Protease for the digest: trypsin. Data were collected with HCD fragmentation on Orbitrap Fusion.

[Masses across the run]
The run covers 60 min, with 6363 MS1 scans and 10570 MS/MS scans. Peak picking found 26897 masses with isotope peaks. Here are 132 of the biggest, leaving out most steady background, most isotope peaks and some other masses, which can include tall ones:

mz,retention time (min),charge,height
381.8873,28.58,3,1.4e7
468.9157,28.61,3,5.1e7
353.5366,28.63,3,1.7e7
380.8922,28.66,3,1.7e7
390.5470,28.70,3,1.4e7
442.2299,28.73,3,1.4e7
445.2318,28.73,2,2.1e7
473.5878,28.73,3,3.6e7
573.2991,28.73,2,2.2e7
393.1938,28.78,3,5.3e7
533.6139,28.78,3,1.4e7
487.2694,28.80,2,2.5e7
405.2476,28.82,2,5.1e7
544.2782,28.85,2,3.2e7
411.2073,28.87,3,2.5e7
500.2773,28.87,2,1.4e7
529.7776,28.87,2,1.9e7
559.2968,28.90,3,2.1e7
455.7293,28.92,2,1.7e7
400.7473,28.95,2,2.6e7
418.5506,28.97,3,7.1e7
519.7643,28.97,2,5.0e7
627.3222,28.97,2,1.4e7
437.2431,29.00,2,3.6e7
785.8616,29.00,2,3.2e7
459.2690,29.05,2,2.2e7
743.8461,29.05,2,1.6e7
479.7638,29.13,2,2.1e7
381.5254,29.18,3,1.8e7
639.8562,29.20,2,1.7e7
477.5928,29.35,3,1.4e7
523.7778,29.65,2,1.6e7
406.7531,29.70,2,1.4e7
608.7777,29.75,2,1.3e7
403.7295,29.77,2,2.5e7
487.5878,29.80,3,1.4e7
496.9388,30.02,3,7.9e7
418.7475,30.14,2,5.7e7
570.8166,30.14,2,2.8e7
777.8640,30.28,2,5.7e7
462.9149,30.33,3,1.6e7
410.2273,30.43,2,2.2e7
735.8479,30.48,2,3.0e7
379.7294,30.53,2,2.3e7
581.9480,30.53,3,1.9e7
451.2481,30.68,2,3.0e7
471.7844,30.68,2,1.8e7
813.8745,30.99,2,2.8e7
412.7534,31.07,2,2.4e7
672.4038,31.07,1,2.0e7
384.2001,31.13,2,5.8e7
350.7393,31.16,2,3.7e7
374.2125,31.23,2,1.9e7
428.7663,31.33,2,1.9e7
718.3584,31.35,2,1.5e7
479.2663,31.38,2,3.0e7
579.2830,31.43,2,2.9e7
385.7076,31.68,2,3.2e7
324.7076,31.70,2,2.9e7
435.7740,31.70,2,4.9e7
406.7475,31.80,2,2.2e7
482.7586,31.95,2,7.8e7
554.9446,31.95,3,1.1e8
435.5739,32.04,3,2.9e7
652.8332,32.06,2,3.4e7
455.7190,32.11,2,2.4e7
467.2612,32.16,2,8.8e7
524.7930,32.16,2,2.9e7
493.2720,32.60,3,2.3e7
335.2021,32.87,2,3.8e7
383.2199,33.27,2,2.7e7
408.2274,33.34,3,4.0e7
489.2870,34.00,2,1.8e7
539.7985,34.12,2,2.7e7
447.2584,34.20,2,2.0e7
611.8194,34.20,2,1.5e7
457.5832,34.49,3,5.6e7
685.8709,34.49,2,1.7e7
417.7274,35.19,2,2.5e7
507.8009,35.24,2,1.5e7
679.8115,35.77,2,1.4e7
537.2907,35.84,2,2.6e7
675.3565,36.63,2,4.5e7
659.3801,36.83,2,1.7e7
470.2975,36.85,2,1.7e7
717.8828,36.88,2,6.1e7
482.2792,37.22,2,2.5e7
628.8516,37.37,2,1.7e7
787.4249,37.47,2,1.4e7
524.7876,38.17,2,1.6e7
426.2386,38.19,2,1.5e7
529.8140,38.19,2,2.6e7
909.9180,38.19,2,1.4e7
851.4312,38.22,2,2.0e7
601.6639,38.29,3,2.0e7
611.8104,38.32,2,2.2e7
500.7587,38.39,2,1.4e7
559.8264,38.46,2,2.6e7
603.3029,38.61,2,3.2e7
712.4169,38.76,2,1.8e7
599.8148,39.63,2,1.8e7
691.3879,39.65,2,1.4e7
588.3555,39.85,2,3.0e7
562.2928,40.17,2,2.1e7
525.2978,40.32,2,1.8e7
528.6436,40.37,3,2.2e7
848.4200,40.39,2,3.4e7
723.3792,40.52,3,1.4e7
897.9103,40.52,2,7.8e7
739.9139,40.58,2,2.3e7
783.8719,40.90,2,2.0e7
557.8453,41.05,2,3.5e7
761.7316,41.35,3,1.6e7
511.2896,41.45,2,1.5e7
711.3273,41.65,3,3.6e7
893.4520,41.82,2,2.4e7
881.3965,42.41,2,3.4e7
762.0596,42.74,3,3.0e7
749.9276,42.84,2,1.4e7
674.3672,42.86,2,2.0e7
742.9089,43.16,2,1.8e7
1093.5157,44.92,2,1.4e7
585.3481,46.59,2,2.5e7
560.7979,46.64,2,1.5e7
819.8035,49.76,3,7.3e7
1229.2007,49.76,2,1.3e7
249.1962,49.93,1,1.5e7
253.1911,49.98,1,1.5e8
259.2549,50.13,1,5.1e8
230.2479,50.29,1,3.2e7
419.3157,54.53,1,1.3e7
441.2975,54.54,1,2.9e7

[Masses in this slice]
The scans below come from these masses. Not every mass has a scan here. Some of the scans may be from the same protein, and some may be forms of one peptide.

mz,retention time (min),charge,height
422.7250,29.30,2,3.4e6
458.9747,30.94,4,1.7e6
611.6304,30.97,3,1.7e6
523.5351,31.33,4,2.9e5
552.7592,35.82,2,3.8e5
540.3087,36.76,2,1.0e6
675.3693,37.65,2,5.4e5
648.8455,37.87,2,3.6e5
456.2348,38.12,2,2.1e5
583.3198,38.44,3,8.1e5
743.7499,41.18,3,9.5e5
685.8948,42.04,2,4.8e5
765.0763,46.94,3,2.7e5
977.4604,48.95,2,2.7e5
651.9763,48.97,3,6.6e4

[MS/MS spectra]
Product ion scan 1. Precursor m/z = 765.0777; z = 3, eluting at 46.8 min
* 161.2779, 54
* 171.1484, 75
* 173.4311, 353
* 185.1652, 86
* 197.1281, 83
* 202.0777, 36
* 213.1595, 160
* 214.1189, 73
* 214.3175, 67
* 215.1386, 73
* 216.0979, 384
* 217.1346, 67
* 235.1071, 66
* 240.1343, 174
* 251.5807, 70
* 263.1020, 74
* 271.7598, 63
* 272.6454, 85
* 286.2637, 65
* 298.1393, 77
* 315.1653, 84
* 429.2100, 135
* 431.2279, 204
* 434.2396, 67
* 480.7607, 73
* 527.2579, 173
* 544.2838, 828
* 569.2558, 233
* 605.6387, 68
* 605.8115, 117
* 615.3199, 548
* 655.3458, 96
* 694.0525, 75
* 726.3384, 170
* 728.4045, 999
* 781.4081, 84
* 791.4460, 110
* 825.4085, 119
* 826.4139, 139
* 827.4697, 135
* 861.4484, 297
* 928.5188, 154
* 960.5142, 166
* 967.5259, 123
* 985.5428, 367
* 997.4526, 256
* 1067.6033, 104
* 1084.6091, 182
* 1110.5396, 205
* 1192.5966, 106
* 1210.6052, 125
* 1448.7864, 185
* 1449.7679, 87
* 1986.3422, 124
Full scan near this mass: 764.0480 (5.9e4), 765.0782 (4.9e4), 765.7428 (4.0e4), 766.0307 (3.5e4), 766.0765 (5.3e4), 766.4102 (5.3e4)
Ion assignments: 185.1652 = int IV-CO; 213.1595 = int IV; 214.1189 = int NV; 216.0979 = b(2); 272.6454 = y(5)++; 298.1393 = b(3)-NH3; 315.1653 = b(3); 429.2100 = b(4); 527.2579 = y(5)-NH3; 544.2838 = y(5); 569.2558 = int PAEVGD; 615.3199 = y(6); 726.3384 = b(7); 728.4045 = y(7); 825.4085 = b(8); 827.4697 = y(8); 928.5188 = y(9); 967.5259 = y(10)-H2O; 985.5428 = y(10); 997.4526 = b(10); 1084.6091 = y(11); 1110.5396 = b(11)
Proposed sequence: TNVNPAEVGDIVVGTVLAPGSQR
Certainty: 99%
Other possibilities: none close

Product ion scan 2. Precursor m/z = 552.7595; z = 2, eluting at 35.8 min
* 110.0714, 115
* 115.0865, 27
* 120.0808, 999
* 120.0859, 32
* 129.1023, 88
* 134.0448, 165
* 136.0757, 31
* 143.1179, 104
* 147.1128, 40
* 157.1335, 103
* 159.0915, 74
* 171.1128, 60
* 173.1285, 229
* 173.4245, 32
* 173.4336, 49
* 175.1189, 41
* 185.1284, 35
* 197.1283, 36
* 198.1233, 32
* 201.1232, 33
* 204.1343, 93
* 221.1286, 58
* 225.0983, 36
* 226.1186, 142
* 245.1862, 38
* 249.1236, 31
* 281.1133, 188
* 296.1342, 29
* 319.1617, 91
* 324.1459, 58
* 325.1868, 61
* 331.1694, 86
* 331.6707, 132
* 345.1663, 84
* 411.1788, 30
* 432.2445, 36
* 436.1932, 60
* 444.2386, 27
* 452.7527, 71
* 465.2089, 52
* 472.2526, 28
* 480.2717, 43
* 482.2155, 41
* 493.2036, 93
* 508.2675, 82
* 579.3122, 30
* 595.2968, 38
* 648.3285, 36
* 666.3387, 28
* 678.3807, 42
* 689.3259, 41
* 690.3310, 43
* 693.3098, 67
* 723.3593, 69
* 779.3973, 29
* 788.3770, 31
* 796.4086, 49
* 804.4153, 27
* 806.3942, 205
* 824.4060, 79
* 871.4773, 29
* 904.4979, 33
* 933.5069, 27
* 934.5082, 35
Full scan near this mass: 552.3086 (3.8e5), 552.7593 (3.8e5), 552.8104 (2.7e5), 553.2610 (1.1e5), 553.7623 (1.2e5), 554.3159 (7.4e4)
Ion assignments: 110.0714 = imm. H; 120.0808 = imm. F; 134.0448 = y(1); 157.1335 = a(2); 159.0915 = imm. W; 185.1284 = b(2); 221.1286 = int TF-CO; 225.0983 = int HS; 249.1236 = int TF; 281.1133 = y(2); 296.1342 = int HSA; 324.1459 = int WH; 411.1788 = int WHS; 480.2717 = a(4); 482.2155 = int AWHS; 508.2675 = b(4); 595.2968 = b(5); 648.3285 = b(6)-H2O; 666.3387 = b(6); 723.3593 = b(7); 796.4086 = a(8); 806.3942 = b(8)-H2O; 824.4060 = b(8)
Proposed sequence: LAWHSAGTFD
Certainty: 99%
Other possibilities: none close

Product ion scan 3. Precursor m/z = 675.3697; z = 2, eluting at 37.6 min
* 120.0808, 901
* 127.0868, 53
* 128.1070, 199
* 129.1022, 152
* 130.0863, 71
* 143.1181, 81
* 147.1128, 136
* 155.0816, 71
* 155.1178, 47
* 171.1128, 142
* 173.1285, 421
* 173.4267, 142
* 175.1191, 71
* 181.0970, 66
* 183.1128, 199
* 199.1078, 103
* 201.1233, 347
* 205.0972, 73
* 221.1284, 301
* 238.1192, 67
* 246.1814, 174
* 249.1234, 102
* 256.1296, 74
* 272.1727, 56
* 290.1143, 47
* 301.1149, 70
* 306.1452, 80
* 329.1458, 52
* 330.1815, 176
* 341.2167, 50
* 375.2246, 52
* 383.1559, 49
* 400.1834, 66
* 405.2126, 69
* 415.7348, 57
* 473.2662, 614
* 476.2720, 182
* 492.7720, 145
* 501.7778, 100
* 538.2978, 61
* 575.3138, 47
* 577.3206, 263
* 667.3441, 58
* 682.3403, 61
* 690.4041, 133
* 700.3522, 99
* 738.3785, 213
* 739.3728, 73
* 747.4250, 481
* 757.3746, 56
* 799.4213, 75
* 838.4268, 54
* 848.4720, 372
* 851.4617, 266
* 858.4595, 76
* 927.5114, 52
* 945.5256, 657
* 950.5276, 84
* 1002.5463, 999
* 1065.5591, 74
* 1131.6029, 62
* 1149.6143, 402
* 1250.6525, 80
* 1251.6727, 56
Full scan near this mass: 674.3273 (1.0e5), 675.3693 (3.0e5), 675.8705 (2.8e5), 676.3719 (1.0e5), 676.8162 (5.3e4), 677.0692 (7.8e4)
Ion assignments: 120.0808 = imm. F; 127.0868 = int GP-CO; 129.1022 = y(1)-H2O; 130.0863 = y(1)-NH3; 143.1181 = int GL-CO; 147.1128 = y(1); 155.0816 = int GP; 171.1128 = int GL; 173.1285 = a(2); 181.0970 = int PT-H2O; 183.1128 = b(2)-H2O; 199.1078 = int PT; 201.1233 = b(2); 205.0972 = int FG; 221.1284 = int TF-CO; 238.1192 = int GPT-H2O; 246.1814 = y(2); 249.1234 = int TF; 256.1296 = int GPT; 306.1452 = int TFG; 330.1815 = b(3)-H2O; 375.2246 = y(3); 405.2126 = b(4); 415.7348 = y(8)-H2O++; 473.2662 = y(9)++; 476.2720 = y(4); 492.7720 = y(10)-H2O++; 501.7778 = y(10)++; 575.3138 = y(11)++; 577.3206 = y(5); 690.4041 = y(6); 747.4250 = y(7); 848.4720 = y(8); 927.5114 = y(9)-H2O; 945.5256 = y(9); 1002.5463 = y(10); 1131.6029 = y(11)-H2O; 1149.6143 = y(11); 1250.6525 = y(12)
Proposed sequence: VTFGPTGLTTEVK
Certainty: 99%
Other possibilities: none close

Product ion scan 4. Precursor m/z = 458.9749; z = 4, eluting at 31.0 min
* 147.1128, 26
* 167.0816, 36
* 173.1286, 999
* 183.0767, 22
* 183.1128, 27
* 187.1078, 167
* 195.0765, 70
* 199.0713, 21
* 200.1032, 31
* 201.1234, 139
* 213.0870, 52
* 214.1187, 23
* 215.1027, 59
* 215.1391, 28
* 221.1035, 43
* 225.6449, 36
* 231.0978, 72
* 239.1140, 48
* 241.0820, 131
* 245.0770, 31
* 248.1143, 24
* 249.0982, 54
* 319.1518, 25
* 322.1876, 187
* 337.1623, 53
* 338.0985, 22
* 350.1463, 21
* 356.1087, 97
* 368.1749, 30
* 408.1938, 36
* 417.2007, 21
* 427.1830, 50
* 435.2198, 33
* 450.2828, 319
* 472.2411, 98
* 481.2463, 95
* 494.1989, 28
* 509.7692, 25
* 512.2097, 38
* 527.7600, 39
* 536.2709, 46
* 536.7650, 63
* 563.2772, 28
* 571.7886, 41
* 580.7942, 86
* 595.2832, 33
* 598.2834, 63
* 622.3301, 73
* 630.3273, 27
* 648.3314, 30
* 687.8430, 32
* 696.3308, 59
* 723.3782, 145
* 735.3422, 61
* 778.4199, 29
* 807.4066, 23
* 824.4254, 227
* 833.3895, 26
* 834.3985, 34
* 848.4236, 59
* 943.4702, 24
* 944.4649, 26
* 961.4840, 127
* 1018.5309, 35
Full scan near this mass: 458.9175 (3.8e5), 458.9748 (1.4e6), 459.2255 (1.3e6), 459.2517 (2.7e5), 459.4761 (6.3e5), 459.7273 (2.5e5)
Ion assignments: 147.1128 = y(1); 173.1286 = a(2); 183.1128 = b(2)-H2O; 187.1078 = int DV-CO; 200.1032 = int AQ; 201.1234 = b(2); 215.1027 = int DV; 221.1035 = int HT-H2O; 225.6449 = y(3)++; 239.1140 = int HT; 245.0770 = int ED; 337.1623 = int AQH; 450.2828 = y(3); 472.2411 = y(8)-H2O++; 481.2463 = y(8)++; 536.2709 = y(9)-H2O++; 536.7650 = y(9)-NH3++; 571.7886 = y(10)-H2O++; 580.7942 = y(10)++; 622.3301 = y(5); 630.3273 = y(11)++; 687.8430 = y(12)++; 723.3782 = y(6); 807.4066 = y(7)-NH3; 824.4254 = y(7); 943.4702 = y(8)-H2O; 944.4649 = y(8)-NH3; 961.4840 = y(8)
Proposed sequence: SIEEDVAQHTTGDFRK
Certainty: 99%
Other possibilities: none close

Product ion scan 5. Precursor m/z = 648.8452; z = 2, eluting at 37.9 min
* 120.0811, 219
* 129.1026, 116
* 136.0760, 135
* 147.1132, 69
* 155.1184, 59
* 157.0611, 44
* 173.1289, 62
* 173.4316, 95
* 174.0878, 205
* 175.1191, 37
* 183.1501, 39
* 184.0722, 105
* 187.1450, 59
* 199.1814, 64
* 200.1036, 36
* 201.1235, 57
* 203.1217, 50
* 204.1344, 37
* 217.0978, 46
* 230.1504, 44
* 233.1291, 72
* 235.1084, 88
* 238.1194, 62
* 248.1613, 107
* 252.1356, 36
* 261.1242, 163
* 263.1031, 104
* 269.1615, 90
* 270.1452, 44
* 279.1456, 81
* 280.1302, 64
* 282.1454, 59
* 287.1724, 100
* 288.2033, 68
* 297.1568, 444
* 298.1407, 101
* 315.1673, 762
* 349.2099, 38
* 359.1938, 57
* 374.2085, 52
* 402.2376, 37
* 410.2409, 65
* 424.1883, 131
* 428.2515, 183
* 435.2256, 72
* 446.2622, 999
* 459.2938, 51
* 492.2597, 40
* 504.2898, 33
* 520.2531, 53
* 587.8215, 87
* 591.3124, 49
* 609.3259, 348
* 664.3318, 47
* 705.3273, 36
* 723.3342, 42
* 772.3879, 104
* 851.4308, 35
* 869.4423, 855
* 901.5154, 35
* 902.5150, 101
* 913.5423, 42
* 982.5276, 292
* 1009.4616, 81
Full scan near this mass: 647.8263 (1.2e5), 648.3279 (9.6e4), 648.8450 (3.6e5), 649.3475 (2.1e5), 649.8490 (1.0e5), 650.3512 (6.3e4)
Ion assignments: 129.1026 = y(1)-H2O; 136.0760 = imm. Y; 147.1132 = y(1); 173.1289 = int SI-CO; 174.0878 = a(2); 184.0722 = b(2)-H2O; 201.1235 = int SI; 230.1504 = y(2)-H2O; 233.1291 = int PY-CO; 248.1613 = y(2); 261.1242 = int PY; 287.1724 = a(3); 297.1568 = b(3)-H2O; 298.1407 = b(3)-NH3; 315.1673 = b(3); 349.2099 = y(3); 374.2085 = int LPY; 410.2409 = b(4)-H2O; 424.1883 = int PYY; 428.2515 = b(4); 435.2256 = y(7)++; 446.2622 = y(4); 591.3124 = y(5)-H2O; 609.3259 = y(5); 723.3342 = int PYYPTT; 772.3879 = y(6); 851.4308 = b(7); 869.4423 = y(7); 982.5276 = y(8)
Proposed sequence: NSILPYYPTTK
Certainty: 99%
Other possibilities: none close

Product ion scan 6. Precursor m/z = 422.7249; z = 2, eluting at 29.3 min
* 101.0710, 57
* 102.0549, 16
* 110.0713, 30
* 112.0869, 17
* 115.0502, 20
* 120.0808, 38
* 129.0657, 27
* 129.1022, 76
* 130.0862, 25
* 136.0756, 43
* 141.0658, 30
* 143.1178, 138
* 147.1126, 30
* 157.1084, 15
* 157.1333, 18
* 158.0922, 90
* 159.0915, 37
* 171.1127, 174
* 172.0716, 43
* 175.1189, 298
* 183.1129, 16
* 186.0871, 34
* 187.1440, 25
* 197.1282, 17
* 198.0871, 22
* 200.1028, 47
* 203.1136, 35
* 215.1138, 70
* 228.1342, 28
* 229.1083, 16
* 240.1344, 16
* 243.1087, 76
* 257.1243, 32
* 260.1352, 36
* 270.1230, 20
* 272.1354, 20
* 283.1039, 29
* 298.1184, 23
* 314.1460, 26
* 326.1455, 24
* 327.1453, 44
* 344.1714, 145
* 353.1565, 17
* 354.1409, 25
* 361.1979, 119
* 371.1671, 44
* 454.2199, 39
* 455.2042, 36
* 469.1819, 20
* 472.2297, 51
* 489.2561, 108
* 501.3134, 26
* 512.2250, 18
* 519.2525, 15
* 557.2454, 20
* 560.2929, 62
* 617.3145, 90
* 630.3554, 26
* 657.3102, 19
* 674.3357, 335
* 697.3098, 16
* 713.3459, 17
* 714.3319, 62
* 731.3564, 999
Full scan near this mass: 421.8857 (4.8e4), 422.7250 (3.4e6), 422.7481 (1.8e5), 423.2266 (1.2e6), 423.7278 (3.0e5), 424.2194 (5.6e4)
Ion assignments: 101.0710 = imm. Q; 112.0869 = imm. R-NH3; 115.0502 = int GG; 129.0657 = int GA; 143.1178 = a(2); 157.1084 = y(1)-H2O; 158.0922 = y(1)-NH3; 159.0915 = imm. W; 171.1127 = b(2); 172.0716 = int GGG; 175.1189 = y(1); 186.0871 = int GGA; 228.1342 = b(3); 243.1087 = int GGGA; 272.1354 = y(4)-NH3++; 472.2297 = y(3)-NH3; 489.2561 = y(3); 560.2929 = y(4); 617.3145 = y(5); 657.3102 = y(6)-NH3; 674.3357 = y(6); 714.3319 = y(7)-NH3; 731.3564 = y(7)
Proposed sequence: LGGGAWQR
Certainty: 90%
Other possibilities: LGGGAQWR [5%]
The peaks leave doubt about the order of one residue pair.

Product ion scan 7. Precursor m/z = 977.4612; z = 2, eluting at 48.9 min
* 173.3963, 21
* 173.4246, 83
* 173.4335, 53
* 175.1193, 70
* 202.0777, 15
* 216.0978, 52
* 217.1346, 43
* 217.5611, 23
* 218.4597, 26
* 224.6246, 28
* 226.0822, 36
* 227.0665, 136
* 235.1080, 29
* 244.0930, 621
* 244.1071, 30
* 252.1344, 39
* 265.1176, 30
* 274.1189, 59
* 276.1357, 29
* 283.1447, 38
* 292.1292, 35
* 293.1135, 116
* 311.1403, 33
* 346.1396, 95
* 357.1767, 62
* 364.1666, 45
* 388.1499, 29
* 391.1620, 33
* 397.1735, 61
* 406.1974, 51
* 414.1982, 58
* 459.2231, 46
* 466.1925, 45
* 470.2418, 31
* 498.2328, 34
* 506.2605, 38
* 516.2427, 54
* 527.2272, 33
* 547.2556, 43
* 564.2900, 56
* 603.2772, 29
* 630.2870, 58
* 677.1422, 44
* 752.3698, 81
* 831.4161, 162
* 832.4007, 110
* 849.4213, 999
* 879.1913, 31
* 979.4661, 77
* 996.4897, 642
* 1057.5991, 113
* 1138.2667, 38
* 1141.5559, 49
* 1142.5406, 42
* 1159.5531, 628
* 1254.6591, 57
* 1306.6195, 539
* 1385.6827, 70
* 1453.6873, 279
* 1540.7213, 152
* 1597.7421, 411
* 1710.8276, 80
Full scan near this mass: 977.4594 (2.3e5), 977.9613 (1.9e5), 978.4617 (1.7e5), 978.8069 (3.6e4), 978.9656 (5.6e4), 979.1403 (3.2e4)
Ion assignments: 175.1193 = y(1); 216.0978 = a(2); 226.0822 = b(2)-H2O; 227.0665 = b(2)-NH3; 235.1080 = int SF; 244.0930 = b(2); 274.1189 = int GSF-H2O; 276.1357 = int FQ; 283.1447 = int FY-CO; 292.1292 = int GSF; 311.1403 = int FY; 357.1767 = b(3); 397.1735 = b(4)-NH3; 414.1982 = b(4); 564.2900 = y(4); 630.2870 = b(6)-H2O; 752.3698 = y(6); 831.4161 = y(7)-H2O; 832.4007 = y(7)-NH3; 849.4213 = y(7); 979.4661 = y(8)-NH3; 996.4897 = y(8); 1159.5531 = y(9); 1306.6195 = y(10); 1453.6873 = y(11); 1540.7213 = y(12); 1597.7421 = y(13); 1710.8276 = y(14)
Proposed sequence: DQIGSFFYFPSTNFQR
Certainty: 99%
Other possibilities: none close

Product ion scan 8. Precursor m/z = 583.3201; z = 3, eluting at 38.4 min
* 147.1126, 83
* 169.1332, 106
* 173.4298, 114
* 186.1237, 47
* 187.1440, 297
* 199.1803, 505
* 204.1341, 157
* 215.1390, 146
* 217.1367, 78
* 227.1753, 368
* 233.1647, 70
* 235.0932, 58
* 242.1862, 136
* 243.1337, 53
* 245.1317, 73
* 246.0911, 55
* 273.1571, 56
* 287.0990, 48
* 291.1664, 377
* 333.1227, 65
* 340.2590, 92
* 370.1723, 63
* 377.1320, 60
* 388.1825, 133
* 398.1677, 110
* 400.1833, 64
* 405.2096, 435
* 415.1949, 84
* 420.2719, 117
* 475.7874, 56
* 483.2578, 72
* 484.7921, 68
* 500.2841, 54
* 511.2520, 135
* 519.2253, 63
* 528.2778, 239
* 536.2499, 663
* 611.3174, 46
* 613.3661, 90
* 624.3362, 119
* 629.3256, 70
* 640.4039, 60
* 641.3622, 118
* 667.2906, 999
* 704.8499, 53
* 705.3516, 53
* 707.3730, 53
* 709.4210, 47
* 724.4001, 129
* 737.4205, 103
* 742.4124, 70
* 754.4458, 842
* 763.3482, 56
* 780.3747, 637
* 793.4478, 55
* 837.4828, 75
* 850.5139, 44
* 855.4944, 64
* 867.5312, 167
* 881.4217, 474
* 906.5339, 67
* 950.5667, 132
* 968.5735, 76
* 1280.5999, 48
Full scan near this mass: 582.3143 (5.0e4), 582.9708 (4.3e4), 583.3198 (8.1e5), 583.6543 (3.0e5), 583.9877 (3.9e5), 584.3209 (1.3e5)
Ion assignments: 147.1126 = y(1); 186.1237 = y(2)-H2O; 187.1440 = int IT-CO; 199.1803 = a(2); 204.1341 = y(2); 215.1390 = int IT; 217.1367 = int LM-CO; 227.1753 = b(2); 242.1862 = int LK; 245.1317 = int LM; 287.0990 = int GDN; 333.1227 = int M(ox)NA; 340.2590 = b(3); 400.1833 = int GDNI; 415.1949 = int KGDN; 475.7874 = b(9)-H2O++; 484.7921 = b(9)++; 519.2253 = y(5)-NH3; 536.2499 = y(5); 640.4039 = b(6); 667.2906 = y(6); 704.8499 = y(13)++; 705.3516 = y(13)++ 13C; 737.4205 = b(7)-NH3; 754.4458 = b(7); 763.3482 = y(7)-NH3; 780.3747 = y(7); 867.5312 = b(8); 881.4217 = y(8); 950.5667 = b(9)-H2O; 968.5735 = b(9); 1280.5999 = y(12)
Proposed sequence: ILLKGDNITLMM(ox)NAGK
Certainty: 99%
Other possibilities: none close

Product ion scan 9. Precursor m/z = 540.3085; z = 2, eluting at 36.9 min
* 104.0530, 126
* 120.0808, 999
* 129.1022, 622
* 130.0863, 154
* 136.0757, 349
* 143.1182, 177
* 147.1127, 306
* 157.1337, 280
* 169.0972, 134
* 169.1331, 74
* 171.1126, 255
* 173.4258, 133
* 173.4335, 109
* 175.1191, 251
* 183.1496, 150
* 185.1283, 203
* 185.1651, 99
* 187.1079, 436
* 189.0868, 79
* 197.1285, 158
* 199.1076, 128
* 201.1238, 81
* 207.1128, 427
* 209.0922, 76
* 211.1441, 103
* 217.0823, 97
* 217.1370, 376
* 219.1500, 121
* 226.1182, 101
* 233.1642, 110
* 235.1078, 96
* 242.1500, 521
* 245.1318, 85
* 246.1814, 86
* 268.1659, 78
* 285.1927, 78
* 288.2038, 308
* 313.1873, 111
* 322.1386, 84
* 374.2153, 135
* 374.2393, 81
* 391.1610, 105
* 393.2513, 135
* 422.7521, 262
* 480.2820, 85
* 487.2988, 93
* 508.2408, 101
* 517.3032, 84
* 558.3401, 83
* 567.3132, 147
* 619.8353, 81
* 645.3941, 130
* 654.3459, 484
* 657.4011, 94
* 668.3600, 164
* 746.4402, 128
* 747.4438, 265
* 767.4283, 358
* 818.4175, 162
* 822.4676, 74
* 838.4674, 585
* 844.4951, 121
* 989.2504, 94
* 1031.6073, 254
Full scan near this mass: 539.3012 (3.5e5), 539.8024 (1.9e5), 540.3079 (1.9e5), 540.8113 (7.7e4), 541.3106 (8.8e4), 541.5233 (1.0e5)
Ion assignments: 120.0808 = imm. F; 129.1022 = y(1)-H2O; 130.0863 = y(1)-NH3; 147.1127 = y(1); 242.1500 = b(3); 246.1814 = y(2); 285.1927 = a(4); 313.1873 = b(4); 322.1386 = int SSF; 393.2513 = y(3); 480.2820 = y(4); 567.3132 = y(5); 654.3459 = y(6); 767.4283 = y(7); 838.4674 = y(8)
Proposed sequence: AGIALSSSFVK
Certainty: 99%
Other possibilities: none close

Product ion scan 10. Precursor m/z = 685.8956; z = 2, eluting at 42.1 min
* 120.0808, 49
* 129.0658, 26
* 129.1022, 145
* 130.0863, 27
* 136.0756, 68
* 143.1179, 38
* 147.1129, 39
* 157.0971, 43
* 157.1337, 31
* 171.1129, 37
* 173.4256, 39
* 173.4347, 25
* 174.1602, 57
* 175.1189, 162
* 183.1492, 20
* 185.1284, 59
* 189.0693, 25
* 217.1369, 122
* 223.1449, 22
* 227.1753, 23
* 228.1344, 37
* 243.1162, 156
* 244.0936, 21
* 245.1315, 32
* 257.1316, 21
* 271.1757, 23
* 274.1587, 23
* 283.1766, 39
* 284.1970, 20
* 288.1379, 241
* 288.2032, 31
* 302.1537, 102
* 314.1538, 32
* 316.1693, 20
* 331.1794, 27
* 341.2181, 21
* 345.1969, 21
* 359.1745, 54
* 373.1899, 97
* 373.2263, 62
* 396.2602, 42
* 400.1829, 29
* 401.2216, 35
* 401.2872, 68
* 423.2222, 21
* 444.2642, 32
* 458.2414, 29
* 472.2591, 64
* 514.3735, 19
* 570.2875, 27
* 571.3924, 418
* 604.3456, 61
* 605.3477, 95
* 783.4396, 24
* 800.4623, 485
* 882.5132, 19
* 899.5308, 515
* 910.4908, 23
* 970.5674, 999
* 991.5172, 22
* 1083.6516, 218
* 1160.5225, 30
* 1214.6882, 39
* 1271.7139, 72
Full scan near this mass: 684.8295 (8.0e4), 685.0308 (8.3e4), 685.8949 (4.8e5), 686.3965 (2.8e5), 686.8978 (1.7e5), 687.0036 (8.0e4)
Ion assignments: 129.1022 = a(2); 143.1179 = int AV-CO; 157.0971 = b(2); 157.1337 = int IA-CO; 171.1129 = int AV; 175.1189 = y(1); 185.1284 = int IA; 189.0693 = int GM; 217.1369 = int MI-CO; 227.1753 = int II; 245.1315 = int MI; 271.1757 = y(2)-NH3; 284.1970 = int IAV; 288.1379 = b(3); 288.2032 = y(2); 302.1537 = int GMI; 316.1693 = int MIA; 373.1899 = int GMIA; 373.2263 = a(4); 400.1829 = int AVND; 401.2216 = b(4); 401.2872 = y(3); 444.2642 = a(5); 472.2591 = b(5); 514.3735 = y(4); 571.3924 = y(5); 783.4396 = y(7)-NH3; 800.4623 = y(7); 899.5308 = y(8); 970.5674 = y(9); 1083.6516 = y(10); 1214.6882 = y(11); 1271.7139 = y(12)
Proposed sequence: VGMIAVNDGIILR
Certainty: 99%
Other possibilities: none close

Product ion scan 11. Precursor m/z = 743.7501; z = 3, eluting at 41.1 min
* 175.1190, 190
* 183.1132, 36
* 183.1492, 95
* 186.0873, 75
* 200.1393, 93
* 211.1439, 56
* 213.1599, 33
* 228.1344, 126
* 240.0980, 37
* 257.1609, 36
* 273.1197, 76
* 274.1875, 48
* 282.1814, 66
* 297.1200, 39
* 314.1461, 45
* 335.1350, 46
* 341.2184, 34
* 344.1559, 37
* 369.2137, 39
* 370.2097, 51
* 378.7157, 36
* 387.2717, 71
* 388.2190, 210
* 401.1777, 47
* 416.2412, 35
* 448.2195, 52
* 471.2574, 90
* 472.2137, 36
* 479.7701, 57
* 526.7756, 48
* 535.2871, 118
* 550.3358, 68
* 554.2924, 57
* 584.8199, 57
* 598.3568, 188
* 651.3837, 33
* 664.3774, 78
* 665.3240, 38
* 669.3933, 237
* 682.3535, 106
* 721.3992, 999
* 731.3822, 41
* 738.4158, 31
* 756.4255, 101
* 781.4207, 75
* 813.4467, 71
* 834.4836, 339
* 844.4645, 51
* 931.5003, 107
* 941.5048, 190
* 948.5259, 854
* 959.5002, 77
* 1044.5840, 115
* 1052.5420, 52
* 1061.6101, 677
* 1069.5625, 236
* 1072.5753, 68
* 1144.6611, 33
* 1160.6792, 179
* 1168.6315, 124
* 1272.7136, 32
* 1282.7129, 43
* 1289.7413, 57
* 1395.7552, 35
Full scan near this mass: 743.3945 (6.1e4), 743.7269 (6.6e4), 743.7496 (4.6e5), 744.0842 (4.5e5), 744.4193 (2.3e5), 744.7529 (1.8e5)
Ion assignments: 175.1190 = y(1); 183.1492 = int PI-CO; 186.0873 = int GQ; 200.1393 = int QV-CO; 211.1439 = int PI; 213.1599 = int VL; 228.1344 = int QV; 257.1609 = y(2)-NH3; 273.1197 = int SGQ; 274.1875 = y(2); 282.1814 = int API; 314.1461 = int GQQ; 335.1350 = int GNY; 341.2184 = int QVL; 344.1559 = int ASGQ; 369.2137 = int SAPI; 370.2097 = b(4)-H2O; 378.7157 = b(8)++; 387.2717 = y(3); 388.2190 = b(4); 401.1777 = int SGQQ; 448.2195 = int IGNY; 471.2574 = b(10)++; 526.7756 = b(11)-NH3++; 535.2871 = b(11)++; 550.3358 = y(4); 554.2924 = int PIASGQ; 584.8199 = b(12)++; 598.3568 = b(6); 651.3837 = b(7)-H2O; 664.3774 = y(5); 669.3933 = b(7); 721.3992 = y(6); 738.4158 = b(8)-H2O; 756.4255 = b(8); 813.4467 = b(9); 834.4836 = y(7); 931.5003 = y(8)-NH3; 941.5048 = b(10); 948.5259 = y(8); 1044.5840 = y(9)-NH3; 1052.5420 = b(11)-NH3; 1061.6101 = y(9); 1069.5625 = b(11); 1160.6792 = y(10); 1168.6315 = b(12); 1395.7552 = b(14)
Proposed sequence: KTSAPIASGQQVLNIGNYLVR
Certainty: 99%
Other possibilities: none close

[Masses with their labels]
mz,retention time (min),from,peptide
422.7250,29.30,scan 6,LGGGAWQR
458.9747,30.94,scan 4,SIEEDVAQHTTGDFRK
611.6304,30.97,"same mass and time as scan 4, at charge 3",SIEEDVAQHTTGDFRK
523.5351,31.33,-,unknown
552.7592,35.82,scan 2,LAWHSAGTFD
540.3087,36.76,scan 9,AGIALSSSFVK
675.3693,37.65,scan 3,VTFGPTGLTTEVK
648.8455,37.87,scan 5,NSILPYYPTTK
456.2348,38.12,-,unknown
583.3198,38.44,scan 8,ILLKGDNITLMM(ox)NAGK
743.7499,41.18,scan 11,KTSAPIASGQQVLNIGNYLVR
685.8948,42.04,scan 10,VGMIAVNDGIILR
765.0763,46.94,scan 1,TNVNPAEVGDIVVGTVLAPGSQR
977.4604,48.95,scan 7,DQIGSFFYFPSTNFQR
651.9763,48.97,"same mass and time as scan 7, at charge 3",DQIGSFFYFPSTNFQR